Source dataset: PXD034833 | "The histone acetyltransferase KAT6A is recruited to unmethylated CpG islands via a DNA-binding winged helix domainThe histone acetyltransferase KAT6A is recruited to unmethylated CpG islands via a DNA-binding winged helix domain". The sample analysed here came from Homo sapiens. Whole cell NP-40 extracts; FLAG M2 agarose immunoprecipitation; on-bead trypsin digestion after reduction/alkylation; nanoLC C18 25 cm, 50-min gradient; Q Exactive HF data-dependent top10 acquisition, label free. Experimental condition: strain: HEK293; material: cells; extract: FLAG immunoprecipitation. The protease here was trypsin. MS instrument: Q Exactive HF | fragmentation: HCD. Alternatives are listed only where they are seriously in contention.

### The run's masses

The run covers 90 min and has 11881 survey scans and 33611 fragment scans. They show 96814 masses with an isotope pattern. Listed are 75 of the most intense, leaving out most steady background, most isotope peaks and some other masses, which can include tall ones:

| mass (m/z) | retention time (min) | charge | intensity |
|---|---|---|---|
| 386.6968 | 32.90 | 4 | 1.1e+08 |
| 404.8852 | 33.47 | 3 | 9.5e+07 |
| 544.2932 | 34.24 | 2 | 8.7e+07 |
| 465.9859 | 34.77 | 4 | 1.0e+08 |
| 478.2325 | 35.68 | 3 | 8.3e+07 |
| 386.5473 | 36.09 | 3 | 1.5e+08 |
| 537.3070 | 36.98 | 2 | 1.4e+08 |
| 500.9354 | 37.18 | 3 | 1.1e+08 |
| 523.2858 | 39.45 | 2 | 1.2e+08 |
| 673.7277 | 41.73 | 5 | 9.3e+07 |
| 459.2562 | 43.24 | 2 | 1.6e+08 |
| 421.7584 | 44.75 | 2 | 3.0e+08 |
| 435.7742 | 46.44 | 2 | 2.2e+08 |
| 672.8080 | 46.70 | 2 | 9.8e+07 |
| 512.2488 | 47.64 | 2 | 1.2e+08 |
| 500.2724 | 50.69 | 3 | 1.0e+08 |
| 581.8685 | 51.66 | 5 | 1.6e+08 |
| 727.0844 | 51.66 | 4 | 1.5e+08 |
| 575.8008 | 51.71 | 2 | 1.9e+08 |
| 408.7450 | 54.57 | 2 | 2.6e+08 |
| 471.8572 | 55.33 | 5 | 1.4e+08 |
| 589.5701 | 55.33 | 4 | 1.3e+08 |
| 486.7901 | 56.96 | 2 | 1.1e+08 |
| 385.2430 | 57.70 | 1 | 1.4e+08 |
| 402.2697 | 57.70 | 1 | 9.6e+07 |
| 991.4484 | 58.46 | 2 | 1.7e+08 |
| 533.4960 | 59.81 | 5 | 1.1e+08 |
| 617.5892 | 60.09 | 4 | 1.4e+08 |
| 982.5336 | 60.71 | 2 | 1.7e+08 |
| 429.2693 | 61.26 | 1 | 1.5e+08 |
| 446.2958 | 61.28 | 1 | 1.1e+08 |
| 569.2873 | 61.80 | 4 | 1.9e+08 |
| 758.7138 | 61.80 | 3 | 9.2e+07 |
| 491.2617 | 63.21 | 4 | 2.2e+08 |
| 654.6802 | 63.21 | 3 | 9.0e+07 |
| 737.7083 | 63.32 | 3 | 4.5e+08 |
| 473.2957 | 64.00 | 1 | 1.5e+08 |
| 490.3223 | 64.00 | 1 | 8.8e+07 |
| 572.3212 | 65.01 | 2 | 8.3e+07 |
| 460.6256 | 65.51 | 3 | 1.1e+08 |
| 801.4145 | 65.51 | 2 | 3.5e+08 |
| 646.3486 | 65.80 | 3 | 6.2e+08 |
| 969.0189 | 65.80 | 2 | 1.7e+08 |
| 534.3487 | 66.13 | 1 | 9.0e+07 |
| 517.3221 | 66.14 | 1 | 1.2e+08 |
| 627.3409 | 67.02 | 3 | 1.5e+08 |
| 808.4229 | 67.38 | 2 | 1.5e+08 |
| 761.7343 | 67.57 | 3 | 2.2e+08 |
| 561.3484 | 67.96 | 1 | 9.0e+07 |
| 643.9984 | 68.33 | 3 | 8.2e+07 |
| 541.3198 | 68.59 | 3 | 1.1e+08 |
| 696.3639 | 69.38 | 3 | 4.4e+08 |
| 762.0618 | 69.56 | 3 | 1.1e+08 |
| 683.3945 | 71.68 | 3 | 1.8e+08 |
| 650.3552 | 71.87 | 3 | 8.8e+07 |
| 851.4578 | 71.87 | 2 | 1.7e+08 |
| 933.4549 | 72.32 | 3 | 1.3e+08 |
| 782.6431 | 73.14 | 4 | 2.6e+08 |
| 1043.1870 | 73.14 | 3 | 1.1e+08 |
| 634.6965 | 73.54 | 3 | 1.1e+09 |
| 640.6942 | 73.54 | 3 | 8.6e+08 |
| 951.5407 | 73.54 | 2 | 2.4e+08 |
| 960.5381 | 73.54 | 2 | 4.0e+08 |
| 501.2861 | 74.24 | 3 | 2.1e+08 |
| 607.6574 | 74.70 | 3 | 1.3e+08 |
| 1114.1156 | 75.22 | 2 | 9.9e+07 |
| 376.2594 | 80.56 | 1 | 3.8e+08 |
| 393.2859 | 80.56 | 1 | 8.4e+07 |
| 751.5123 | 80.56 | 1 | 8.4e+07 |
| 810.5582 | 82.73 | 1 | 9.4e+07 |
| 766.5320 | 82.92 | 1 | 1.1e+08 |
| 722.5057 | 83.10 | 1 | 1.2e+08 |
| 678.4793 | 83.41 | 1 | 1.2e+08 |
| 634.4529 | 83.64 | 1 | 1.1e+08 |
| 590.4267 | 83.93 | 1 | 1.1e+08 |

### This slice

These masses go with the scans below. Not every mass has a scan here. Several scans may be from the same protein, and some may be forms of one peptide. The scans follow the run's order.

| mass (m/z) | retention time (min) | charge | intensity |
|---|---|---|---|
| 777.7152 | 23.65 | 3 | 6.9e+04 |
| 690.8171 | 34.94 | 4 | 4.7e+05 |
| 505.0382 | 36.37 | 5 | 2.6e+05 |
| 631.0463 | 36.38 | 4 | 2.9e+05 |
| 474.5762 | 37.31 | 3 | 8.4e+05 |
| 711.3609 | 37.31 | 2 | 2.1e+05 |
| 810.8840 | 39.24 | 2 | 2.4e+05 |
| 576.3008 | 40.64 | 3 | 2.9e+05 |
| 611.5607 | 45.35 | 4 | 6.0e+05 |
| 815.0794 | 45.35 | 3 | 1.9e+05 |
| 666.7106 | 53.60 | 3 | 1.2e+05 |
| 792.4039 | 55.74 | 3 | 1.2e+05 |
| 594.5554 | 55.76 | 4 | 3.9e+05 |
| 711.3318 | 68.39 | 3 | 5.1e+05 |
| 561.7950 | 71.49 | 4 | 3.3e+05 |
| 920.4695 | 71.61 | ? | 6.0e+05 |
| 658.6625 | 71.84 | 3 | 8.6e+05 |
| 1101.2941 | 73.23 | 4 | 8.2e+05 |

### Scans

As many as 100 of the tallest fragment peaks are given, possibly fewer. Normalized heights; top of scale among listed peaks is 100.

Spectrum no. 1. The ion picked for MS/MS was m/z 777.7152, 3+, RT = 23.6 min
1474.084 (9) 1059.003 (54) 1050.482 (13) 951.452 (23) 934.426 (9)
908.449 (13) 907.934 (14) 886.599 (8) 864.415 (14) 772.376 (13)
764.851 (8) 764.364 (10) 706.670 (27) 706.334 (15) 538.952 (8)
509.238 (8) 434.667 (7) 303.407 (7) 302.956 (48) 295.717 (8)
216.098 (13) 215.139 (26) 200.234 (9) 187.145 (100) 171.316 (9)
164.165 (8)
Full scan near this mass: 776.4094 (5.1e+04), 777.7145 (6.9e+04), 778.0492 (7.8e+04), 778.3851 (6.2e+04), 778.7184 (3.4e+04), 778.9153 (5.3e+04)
Explained peaks: 187.145 (a2) | 215.139 (b2) | 216.098 (SQ internal) | 706.334 (y21+++) | 706.670 (y21+++ M+1) | 764.364 (y15++) | 864.415 (y17++) | 907.934 (y18++) | 951.452 (y19++) | 1050.482 (y21-NH3++) | 1059.003 (y21++)
Sequences that fit: {"TISQSSSLKSSSNSNKETSGSSK": "60%"}
Protein: AF4/FMR2 family member 4 (AFF4, Q9UHB7), if the peptide is right

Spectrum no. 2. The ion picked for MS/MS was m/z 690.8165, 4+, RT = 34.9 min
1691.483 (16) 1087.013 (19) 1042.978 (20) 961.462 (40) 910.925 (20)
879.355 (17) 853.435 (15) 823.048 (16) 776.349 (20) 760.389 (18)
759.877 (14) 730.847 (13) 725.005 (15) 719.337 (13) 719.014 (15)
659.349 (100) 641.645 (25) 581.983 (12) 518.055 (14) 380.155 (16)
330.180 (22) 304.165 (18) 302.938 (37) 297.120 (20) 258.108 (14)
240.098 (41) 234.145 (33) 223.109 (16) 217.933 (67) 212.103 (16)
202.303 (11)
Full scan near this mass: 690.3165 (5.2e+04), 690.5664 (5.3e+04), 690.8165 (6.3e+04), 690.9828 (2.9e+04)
Explained peaks: 234.145 (y2) | 240.098 (b2-H2O) | 258.108 (b2) | 297.120 (b3-H2O) | 330.180 (y6++) | 659.349 (y6) | 760.389 (y7) | 853.435 (y17++) | 910.925 (y18++) | 961.462 (y19++) | 1042.978 (y20++)
Sequences that fit: {"EQGTGNSYTDTSGPKETSSATPGRDSK isolated at M+2": "85%"}
Protein: AF4/FMR2 family member 4 (AFF4, Q9UHB7)

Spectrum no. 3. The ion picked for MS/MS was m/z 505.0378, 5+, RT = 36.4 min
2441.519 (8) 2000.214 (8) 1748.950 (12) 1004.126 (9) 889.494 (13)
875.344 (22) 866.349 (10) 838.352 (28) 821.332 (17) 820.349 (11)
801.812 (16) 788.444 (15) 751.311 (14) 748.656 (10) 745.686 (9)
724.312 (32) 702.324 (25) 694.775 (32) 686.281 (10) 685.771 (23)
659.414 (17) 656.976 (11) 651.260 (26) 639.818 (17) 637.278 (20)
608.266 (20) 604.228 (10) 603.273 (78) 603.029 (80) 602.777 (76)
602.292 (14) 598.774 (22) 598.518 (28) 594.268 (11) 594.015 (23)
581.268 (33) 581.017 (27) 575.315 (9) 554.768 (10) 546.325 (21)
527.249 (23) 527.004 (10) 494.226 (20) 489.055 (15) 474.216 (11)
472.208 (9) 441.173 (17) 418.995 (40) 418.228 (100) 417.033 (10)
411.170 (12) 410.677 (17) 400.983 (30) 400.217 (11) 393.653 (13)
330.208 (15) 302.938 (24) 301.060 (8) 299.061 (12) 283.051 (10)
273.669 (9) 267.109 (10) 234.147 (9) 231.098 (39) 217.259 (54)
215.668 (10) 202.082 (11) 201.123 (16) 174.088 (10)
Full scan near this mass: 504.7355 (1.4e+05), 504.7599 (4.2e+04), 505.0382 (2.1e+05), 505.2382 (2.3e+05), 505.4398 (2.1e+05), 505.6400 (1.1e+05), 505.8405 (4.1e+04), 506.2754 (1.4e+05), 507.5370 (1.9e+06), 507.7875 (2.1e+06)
Explained peaks: 201.123 (b2) | 234.147 (y2) | 273.669 (y5++) | 330.208 (y6++) | 400.217 (y4-H2O) | 418.228 (y4) | 441.173 (SSEH internal) | 472.208 (b13+++) | 546.325 (y5) | 602.292 (y17+++) | 639.818 (y12++) | 659.414 (y6) | 702.324 (y19+++) | 751.311 (b14++) | 788.444 (y7) | 889.494 (y8)
Sequences that fit: {"LSSEHYSSQSHGNSMTELKPSSK": "99%"}
Protein: AF4/FMR2 family member 4 (AFF4, Q9UHB7)

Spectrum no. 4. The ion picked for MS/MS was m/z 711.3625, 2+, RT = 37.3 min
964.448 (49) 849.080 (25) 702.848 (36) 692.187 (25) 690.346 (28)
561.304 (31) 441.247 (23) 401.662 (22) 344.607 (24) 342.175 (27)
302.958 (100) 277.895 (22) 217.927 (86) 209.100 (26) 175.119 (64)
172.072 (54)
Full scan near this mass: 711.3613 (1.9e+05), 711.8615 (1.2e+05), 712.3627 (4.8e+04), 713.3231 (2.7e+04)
Explained peaks: 172.072 (b2) | 175.119 (y1) | 342.175 (b4) | 441.247 (b5) | 561.304 (y4) | 690.346 (y5) | 702.848 (prec-NH3++) | 964.448 (y7-NH3)
Sequences that fit: {"GNLGVYQETRER": "99%"}
Protein: CD2 antigen cytoplasmic tail-binding protein 2 (CD2BP2, O95400)

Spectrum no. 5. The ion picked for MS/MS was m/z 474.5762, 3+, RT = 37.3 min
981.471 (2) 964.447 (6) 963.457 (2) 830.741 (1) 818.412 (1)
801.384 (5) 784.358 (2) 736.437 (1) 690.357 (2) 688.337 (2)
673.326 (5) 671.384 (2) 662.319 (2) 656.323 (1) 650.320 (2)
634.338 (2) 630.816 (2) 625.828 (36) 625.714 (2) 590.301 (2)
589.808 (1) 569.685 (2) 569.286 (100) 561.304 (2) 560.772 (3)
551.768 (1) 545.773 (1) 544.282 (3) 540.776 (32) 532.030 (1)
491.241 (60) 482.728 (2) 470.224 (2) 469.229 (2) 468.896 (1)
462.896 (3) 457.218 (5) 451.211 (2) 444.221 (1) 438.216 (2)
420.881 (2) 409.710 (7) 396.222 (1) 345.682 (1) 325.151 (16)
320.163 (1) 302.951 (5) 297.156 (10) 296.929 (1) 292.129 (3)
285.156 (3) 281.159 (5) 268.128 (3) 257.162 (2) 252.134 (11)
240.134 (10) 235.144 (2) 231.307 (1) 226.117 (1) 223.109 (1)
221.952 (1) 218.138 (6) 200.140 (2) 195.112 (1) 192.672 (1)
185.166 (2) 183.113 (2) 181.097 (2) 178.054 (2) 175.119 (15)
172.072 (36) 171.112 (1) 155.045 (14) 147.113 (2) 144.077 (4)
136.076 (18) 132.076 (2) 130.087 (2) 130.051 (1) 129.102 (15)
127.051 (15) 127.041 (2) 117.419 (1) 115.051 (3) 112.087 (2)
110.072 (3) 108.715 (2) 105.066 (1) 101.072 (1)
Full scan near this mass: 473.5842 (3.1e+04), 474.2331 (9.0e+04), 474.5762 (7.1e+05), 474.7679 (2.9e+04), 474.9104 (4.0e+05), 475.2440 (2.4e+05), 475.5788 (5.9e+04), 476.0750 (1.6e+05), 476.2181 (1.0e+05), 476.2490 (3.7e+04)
Same neutral mass as scan 4, in a different charge state and at about the same time. The peaks in common include that scan's b2, y1 and y5.
Explained peaks: 101.072 (Imm-Q) | 112.087 (Imm-R-NH3) | 136.076 (Imm-Y) | 144.077 (a2) | 155.045 (b2-NH3) | 171.112 (LG internal) | 172.072 (b2) | 175.119 (y1) | 257.162 (a3) | 268.128 (b3-NH3) | 281.159 (y4++) | 285.156 (b3) | 292.129 (YQ internal) | 320.163 (GVY internal) | 325.151 (b4-NH3) | 345.682 (y5++) | 409.710 (y6++) | 468.896 (prec-NH3+++) | 469.229 (prec-NH3+++ M+1) | 482.728 (y7-NH3++) | 491.241 (y7++) | 540.776 (y8++) | 544.282 (y4-NH3) | 560.772 (y9-NH3++) | 569.286 (y9++) | 625.828 (y10++) | 673.326 (y5-NH3) | 690.357 (y5) | 801.384 (y6-NH3) | 818.412 (y6) | 963.457 (y7-H2O) | 964.447 (y7-NH3) | 981.471 (y7)
Sequences that fit: {"GNLGVYQETRER": "99%"}
Protein: CD2 antigen cytoplasmic tail-binding protein 2 (CD2BP2, O95400)

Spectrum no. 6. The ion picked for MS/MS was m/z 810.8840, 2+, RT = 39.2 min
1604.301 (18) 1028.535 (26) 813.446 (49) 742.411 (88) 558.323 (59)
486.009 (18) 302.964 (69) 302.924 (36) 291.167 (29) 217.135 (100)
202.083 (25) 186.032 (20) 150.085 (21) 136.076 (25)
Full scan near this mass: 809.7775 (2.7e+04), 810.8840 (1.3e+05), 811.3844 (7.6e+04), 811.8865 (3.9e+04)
Explained peaks: 136.076 (Imm-Y) | 202.083 (b2) | 291.167 (y3) | 558.323 (y6) | 742.411 (y8) | 813.446 (y9) | 1028.535 (y11)
Sequences that fit: {"NSYNNSQAPSPGLGSK": "90%"}
Protein: AF4/FMR2 family member 4 (AFF4, Q9UHB7)

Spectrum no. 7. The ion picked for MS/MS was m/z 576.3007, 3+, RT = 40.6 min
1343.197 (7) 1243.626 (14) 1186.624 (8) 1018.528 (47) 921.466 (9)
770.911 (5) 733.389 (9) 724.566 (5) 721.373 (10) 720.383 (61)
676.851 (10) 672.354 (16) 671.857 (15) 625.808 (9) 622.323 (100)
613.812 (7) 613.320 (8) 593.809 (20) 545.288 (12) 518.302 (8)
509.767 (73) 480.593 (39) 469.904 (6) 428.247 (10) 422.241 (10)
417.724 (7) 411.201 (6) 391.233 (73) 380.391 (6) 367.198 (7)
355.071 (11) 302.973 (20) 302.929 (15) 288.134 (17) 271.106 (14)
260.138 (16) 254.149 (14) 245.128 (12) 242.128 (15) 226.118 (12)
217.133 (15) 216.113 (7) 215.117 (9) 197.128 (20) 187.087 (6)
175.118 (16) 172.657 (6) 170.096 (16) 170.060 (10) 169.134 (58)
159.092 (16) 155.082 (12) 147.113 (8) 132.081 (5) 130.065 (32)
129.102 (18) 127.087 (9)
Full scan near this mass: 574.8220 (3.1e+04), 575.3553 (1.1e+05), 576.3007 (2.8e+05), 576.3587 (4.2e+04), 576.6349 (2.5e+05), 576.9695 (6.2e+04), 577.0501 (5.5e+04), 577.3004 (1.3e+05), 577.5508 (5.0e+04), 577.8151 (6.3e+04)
Explained peaks: 127.087 (GP-CO internal) | 155.082 (GP internal) | 159.092 (Imm-W) | 169.134 (PV-CO internal) | 175.118 (y1) | 197.128 (PV internal) | 226.118 (GPA internal) | 254.149 (PVG internal) | 260.138 (a2) | 288.134 (b2) | 367.198 (y6++) | 417.724 (y7++) | 422.241 (PVGPA internal) | 480.593 (y14+++) | 509.767 (y9++) | 518.302 (y4) | 545.288 (y10++) | 593.809 (y11++) | 613.320 (y12-H2O++) | 613.812 (y12-NH3++) | 622.323 (y12++) | 671.857 (y13++) | 672.354 (y13++ M+1) | 720.383 (y14++) | 733.389 (y6) | 770.911 (y15++) | 921.466 (y8) | 1018.528 (y9) | 1186.624 (y11) | 1243.626 (y12)
Sequences that fit: {"WTPVGPAPSTSQSQKR": "99%"}
Protein: AF4/FMR2 family member 4 (AFF4, Q9UHB7)

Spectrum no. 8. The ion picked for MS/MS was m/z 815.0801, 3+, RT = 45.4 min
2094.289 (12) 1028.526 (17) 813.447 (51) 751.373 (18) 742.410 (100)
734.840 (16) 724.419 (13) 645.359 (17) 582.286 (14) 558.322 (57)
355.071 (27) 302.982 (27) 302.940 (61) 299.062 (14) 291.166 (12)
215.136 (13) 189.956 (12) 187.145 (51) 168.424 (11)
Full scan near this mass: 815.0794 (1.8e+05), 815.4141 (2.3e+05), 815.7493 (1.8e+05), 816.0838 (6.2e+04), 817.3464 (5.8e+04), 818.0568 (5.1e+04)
Compared with scan 6, the neutral mass is about 822.47 Da heavier. Recurring here: scan 6's y3, y6, y8, y9 and y11.
Explained peaks: 187.145 (a2) | 215.136 (b2) | 291.166 (y3) | 558.322 (y6) | 582.286 (b5) | 645.359 (y7) | 742.410 (y8) | 813.447 (y9) | 1028.526 (y11)
Sequences that fit: {"TLTEHLKNSYNNSQAPSPGLGSK": "90%"}
Protein: AF4/FMR2 family member 4 (AFF4, Q9UHB7)

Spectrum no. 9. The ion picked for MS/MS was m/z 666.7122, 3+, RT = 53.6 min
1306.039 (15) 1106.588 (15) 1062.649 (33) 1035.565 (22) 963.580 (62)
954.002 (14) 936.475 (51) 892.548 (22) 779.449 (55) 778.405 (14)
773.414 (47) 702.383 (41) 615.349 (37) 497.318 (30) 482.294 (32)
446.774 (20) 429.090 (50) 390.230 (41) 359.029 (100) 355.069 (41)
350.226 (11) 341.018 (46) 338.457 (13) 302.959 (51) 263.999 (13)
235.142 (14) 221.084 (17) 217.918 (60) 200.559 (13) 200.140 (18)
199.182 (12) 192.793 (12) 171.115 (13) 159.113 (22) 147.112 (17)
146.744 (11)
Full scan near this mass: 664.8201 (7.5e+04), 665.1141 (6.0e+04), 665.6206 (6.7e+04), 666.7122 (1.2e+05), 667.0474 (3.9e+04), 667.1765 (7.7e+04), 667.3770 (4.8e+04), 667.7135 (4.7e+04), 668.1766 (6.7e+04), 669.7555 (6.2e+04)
Explained peaks: 147.112 (y1) | 171.115 (GL internal) | 390.230 (b7++) | 446.774 (b8++) | 482.294 (b9++) | 497.318 (b4) | 615.349 (y5) | 702.383 (y6) | 773.414 (y7) | 779.449 (b7) | 892.548 (b8) | 936.475 (y8) | 963.580 (b9) | 1035.565 (y9) | 1062.649 (b10) | 1106.588 (y10)
Sequences that fit: {"NRLLPQGLAVYASPENKK": "99%"}
Protein: Large ribosomal subunit protein bL9m (MRPL9, Q9BYD2)

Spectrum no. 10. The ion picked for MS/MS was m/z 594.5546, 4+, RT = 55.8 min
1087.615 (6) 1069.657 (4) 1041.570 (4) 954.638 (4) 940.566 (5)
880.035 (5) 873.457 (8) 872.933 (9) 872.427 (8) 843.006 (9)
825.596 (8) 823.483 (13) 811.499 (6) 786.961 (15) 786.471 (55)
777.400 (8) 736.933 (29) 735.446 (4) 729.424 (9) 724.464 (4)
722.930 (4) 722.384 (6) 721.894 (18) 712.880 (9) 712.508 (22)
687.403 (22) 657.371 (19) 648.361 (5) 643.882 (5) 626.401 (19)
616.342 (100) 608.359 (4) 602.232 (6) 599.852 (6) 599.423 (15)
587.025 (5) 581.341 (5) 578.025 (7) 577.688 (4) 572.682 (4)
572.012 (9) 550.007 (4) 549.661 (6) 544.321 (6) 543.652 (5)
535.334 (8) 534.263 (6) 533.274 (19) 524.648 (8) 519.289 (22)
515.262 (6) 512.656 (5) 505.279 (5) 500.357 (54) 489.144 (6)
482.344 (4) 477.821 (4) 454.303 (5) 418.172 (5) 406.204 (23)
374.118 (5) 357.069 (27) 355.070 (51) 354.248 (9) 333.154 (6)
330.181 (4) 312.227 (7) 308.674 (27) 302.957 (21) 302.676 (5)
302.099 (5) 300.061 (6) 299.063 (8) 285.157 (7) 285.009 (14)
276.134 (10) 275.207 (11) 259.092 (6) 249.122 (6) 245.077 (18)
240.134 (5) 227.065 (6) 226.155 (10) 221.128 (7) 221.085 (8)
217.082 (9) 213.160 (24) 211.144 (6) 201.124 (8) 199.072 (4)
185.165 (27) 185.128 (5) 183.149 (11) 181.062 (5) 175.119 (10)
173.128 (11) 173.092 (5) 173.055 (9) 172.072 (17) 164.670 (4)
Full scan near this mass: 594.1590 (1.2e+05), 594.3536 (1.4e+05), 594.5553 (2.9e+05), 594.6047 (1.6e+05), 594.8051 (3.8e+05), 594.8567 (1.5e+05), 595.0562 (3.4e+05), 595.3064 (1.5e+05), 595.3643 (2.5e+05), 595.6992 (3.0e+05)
Explained peaks: 173.128 (a2) | 201.124 (b2) | 275.207 (y2) | 285.157 (QGV internal) | 302.099 (GDE internal) | 330.181 (b3-H2O) | 333.154 (FQG internal) | 354.248 (PKK internal) | 374.118 (DEE internal) | 477.821 (y8++) | 482.344 (y4-H2O) | 489.144 (DEED internal) | 500.357 (y4) | 505.279 (a5) | 515.262 (b5-H2O) | 533.274 (b5) | 535.334 (y9++) | 599.423 (y5) | 599.852 (y10++) | 648.361 (y11-H2O++) | 657.371 (y11++) | 712.508 (y6) | 712.880 (y12-H2O++) | 721.894 (y12++) | 777.400 (y13-H2O++) | 825.596 (y7) | 872.427 (y15++) | 872.933 (y15++ M+1) | 954.638 (y8) | 1069.657 (y9)
Sequences that fit: {"VTFQGVGDEEDEDEIIVPKKK": "99%"}
Protein: CD2 antigen cytoplasmic tail-binding protein 2 (CD2BP2, O95400)

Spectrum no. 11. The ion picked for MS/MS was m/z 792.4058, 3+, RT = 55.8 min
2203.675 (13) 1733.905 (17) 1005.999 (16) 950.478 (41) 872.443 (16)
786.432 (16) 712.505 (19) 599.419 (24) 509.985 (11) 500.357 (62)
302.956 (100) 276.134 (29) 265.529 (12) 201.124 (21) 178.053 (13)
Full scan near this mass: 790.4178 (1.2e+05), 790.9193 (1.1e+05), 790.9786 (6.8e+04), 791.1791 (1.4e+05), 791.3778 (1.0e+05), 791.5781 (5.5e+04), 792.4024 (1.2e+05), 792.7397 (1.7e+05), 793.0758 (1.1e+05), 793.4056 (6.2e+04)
Same neutral mass as scan 10, at another charge and at about the same time. Recurring here: scan 10's b2, y4, y5, y6 and y15++.
Explained peaks: 201.124 (b2) | 276.134 (FQ internal) | 500.357 (y4) | 599.419 (y5) | 712.505 (y6) | 872.443 (y15++) | 950.478 (y17++) | 1005.999 (y18-NH3++)
Sequences that fit: {"VTFQGVGDEEDEDEIIVPKKK": "90%"}
Protein: CD2 antigen cytoplasmic tail-binding protein 2 (CD2BP2, O95400)

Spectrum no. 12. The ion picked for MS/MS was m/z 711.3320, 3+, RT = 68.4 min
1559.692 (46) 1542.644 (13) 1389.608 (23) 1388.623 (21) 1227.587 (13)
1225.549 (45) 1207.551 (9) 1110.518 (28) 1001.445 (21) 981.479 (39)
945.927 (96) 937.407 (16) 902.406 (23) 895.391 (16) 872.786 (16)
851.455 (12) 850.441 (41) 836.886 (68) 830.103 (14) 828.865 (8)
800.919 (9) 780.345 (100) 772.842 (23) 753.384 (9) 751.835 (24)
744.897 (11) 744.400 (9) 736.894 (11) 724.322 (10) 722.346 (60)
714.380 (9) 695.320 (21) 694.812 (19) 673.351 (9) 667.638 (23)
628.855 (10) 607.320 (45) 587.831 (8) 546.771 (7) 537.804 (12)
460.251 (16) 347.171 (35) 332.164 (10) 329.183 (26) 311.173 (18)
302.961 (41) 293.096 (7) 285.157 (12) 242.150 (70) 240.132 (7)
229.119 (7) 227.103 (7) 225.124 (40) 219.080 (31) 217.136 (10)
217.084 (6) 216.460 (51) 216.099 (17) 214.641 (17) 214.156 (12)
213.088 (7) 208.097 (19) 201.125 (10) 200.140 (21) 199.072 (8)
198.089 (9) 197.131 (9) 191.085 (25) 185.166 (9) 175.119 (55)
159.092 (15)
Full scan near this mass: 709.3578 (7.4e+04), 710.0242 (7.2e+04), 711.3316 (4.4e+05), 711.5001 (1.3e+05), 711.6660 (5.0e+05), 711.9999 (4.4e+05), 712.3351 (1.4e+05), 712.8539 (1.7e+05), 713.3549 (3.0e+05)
Explained peaks: 175.119 (y1) | 191.085 (SM-CO internal) | 198.089 (QS-H2O internal) | 214.156 (a2) | 216.099 (QS internal) | 219.080 (SM internal) | 225.124 (b2-NH3) | 242.150 (b2) | 285.157 (LGN internal) | 311.173 (b3-H2O) | 329.183 (b3) | 332.164 (SML internal) | 347.171 (y3) | 460.251 (y4) | 546.771 (y9-H2O++) | 607.320 (y5) | 694.812 (y11++) | 695.320 (y11++ M+1) | 722.346 (y6) | 751.835 (y12++) | 780.345 (y13++) | 836.886 (b14++) | 850.441 (y7) | 902.406 (y15++) | 937.407 (y16-NH3++) | 945.927 (y16++) | 981.479 (y8) | 1001.445 (y17-NH3++) | 1110.518 (y9) | 1207.551 (y10-H2O) | 1225.549 (y10) | 1388.623 (y11) | 1542.644 (y13-NH3) | 1559.692 (y13)
Sequences that fit: {"IQSMLGNYDEMKDFIGDR": "99%"}
Protein: AF4/FMR2 family member 4 (AFF4, Q9UHB7)

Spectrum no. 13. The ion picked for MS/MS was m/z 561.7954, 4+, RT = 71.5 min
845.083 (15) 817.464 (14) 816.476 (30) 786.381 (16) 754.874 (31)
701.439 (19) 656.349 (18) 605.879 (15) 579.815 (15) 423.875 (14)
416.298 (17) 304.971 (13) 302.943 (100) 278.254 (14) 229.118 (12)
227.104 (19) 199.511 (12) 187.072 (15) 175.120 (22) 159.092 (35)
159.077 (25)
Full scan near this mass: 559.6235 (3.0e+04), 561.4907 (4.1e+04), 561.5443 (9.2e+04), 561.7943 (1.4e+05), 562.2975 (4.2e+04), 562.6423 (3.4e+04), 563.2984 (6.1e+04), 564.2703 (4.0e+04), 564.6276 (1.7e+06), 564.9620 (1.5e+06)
Explained peaks: 159.077 (a2) | 159.092 (Imm-W) | 175.120 (y1) | 187.072 (b2) | 229.118 (LD internal) | 416.298 (y3) | 579.815 (y9++) | 701.439 (y5) | 786.381 (b7) | 816.476 (y6)
Sequences that fit: {"DAQIRDSWLDNIDWVKIR isolated at M+1": "90%"}
Protein: CD2 antigen cytoplasmic tail-binding protein 2 (CD2BP2, O95400)

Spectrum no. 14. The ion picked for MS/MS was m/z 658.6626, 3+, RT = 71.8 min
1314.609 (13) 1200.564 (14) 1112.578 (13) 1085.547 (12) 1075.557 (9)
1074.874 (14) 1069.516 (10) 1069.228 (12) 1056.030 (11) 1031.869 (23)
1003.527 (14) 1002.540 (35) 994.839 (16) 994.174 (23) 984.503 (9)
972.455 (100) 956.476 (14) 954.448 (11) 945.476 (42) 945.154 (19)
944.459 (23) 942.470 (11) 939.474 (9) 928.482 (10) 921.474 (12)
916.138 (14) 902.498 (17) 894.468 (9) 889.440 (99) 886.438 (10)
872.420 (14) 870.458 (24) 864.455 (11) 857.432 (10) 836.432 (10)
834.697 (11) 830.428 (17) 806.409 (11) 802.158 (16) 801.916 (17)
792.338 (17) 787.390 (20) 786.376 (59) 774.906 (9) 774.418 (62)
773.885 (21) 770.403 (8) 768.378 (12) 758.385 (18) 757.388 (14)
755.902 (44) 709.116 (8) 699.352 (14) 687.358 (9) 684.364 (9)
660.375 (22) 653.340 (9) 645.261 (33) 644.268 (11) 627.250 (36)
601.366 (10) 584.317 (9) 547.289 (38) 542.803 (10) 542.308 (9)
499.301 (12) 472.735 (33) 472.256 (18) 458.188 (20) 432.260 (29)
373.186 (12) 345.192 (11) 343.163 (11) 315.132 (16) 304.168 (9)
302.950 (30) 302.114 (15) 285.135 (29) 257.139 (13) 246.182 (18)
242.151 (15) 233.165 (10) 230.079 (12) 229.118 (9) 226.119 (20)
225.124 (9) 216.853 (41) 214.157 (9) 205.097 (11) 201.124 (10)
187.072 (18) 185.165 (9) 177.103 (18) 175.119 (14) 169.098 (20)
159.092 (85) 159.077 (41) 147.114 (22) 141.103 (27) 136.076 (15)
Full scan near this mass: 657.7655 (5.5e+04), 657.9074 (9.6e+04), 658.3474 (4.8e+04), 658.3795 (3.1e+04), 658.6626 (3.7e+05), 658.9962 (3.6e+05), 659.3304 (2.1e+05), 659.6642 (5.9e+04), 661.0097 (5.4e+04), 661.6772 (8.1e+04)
Explained peaks: 147.114 (y1) | 159.077 (a2) | 159.092 (Imm-W) | 187.072 (b2) | 201.124 (LD-CO internal) | 214.157 (QI-CO internal) | 229.118 (LD internal) | 230.079 (DN internal) | 242.151 (QI internal) | 246.182 (y2) | 302.114 (DW internal) | 315.132 (b3) | 343.163 (LDN internal) | 432.260 (y3) | 458.188 (DNID internal) | 472.256 (IRDS internal) | 547.289 (y4) | 584.317 (b5) | 660.375 (y5) | 699.352 (b6) | 757.388 (y6-NH3) | 758.385 (a7) | 768.378 (b7-H2O) | 773.885 (y12++) | 774.418 (y6) | 786.376 (b7) | 830.428 (y13++) | 872.420 (y7-NH3) | 889.440 (y7) | 894.468 (y14++) | 921.474 (y15-NH3++) | 944.459 (a8) | 954.448 (b8-H2O) | 972.455 (b8) | 984.503 (y8-H2O) | 1002.540 (y8) | 1085.547 (b9) | 1200.564 (b10) | 1314.609 (b11)
Sequences that fit: {"DAQIRDSWLDNIDWVK": "99%"}
Protein: CD2 antigen cytoplasmic tail-binding protein 2 (CD2BP2, O95400)

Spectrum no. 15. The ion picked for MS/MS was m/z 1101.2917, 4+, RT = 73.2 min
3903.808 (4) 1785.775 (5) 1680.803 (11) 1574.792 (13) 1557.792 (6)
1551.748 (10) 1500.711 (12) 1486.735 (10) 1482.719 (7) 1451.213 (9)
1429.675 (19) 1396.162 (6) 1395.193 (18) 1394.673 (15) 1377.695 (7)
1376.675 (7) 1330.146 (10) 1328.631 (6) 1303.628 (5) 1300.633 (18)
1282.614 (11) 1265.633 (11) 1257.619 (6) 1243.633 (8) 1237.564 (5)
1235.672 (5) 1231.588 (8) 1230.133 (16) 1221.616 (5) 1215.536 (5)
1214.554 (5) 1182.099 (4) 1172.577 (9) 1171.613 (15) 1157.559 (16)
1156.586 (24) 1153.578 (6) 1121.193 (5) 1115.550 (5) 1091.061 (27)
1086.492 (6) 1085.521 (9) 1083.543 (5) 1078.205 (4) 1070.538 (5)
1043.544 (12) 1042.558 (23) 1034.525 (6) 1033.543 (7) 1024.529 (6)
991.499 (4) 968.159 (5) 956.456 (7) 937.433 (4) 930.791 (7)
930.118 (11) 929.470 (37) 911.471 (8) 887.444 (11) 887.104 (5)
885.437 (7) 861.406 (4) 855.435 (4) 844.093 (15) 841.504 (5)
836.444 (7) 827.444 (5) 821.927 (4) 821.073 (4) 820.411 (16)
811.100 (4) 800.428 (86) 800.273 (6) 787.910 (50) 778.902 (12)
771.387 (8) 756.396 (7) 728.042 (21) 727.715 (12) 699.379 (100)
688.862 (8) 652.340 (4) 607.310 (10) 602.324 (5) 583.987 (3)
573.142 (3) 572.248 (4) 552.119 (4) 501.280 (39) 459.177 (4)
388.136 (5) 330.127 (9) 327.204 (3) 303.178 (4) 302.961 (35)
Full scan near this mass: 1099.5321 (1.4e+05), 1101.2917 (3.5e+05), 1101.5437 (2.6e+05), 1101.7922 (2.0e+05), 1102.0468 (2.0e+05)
Explained peaks: 303.178 (y2) | 330.127 (AEE internal) | 388.136 (EEE internal) | 501.280 (y4) | 602.324 (y5) | 607.310 (PPPSLD internal) | 688.862 (b13++) | 699.379 (y6) | 727.715 (b21+++) | 771.387 (b22+++) | 778.902 (b15-H2O++) | 787.910 (b15++) | 800.428 (y7) | 820.411 (b23+++) | 827.444 (b16-H2O++) | 836.444 (b16++) | 844.093 (b24+++) | 887.104 (b25+++) | 887.444 (b25+++ M+1) | 911.471 (y8-H2O) | 929.470 (y8) | 930.118 (b26+++) | 991.499 (b28+++) | 1024.529 (y9-H2O) | 1033.543 (b20++) | 1034.525 (b29+++) | 1042.558 (y9) | 1091.061 (b21++) | 1153.578 (y10-H2O) | 1156.586 (b22++) | 1171.613 (y10) | 1221.616 (b23-NH3++) | 1230.133 (b23++) | 1265.633 (b24++) | 1282.614 (y11-H2O) | 1300.633 (y11) | 1330.146 (b25++) | 1394.673 (b26++) | 1429.675 (y12) | 1451.213 (b27++) | 1482.719 (y13-H2O) | 1486.735 (b28++) | 1500.711 (y13) | 1557.792 (b15-NH3) | 1574.792 (b15)
Sequences that fit: {"LKGLGC[+57.0215]QTLGPHNPTPPPSLDMFAEELAEEELETPTPTQR isolated at M+1": "99%"}
Protein: CD2 antigen cytoplasmic tail-binding protein 2 (CD2BP2, O95400)

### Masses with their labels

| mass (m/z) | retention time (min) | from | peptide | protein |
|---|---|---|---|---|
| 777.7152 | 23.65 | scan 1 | TISQSSSLKSSSNSNKETSGSSK (uncertain) | AFF4, if the peptide is right |
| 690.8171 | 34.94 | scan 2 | EQGTGNSYTDTSGPKETSSATPGRDSK isolated at M+2 | AFF4 |
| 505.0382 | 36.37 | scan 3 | LSSEHYSSQSHGNSMTELKPSSK | AFF4 |
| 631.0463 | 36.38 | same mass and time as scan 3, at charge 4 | LSSEHYSSQSHGNSMTELKPSSK | AFF4 |
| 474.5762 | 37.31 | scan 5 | GNLGVYQETRER | CD2BP2 |
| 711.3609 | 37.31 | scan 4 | GNLGVYQETRER | CD2BP2 |
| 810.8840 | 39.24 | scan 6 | NSYNNSQAPSPGLGSK | AFF4 |
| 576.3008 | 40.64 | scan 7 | WTPVGPAPSTSQSQKR | AFF4 |
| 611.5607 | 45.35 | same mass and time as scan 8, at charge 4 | TLTEHLKNSYNNSQAPSPGLGSK | AFF4 |
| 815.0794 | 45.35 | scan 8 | TLTEHLKNSYNNSQAPSPGLGSK | AFF4 |
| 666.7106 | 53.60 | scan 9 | NRLLPQGLAVYASPENKK | MRPL9 |
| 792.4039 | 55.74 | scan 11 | VTFQGVGDEEDEDEIIVPKKK | CD2BP2 |
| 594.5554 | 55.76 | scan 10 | VTFQGVGDEEDEDEIIVPKKK | CD2BP2 |
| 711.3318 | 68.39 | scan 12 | IQSMLGNYDEMKDFIGDR | AFF4 |
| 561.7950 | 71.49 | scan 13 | DAQIRDSWLDNIDWVKIR isolated at M+1 | CD2BP2 |
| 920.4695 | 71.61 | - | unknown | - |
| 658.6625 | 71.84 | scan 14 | DAQIRDSWLDNIDWVK | CD2BP2 |
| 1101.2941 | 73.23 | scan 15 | LKGLGC[+57.0215]QTLGPHNPTPPPSLDMFAEELAEEELETPTPTQR isolated at M+1 | CD2BP2 |

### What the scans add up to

- Scans 2, 3, 6, 7, 8 and 12: 6 peptides of AF4/FMR2 family member 4 (AFF4, Q9UHB7). These scans cover residues 52-69, 108-123, 270-292, 508-534 and 1027-1049 of its 1163 residues. Scan 1 may belong here too.
- Scans 4, 5, 10, 11, 13, 14 and 15: 5 peptides of CD2 antigen cytoplasmic tail-binding protein 2 (CD2BP2, O95400). These scans cover residues 6-26, 112-129, 213-224 and 229-268 of its 341 residues.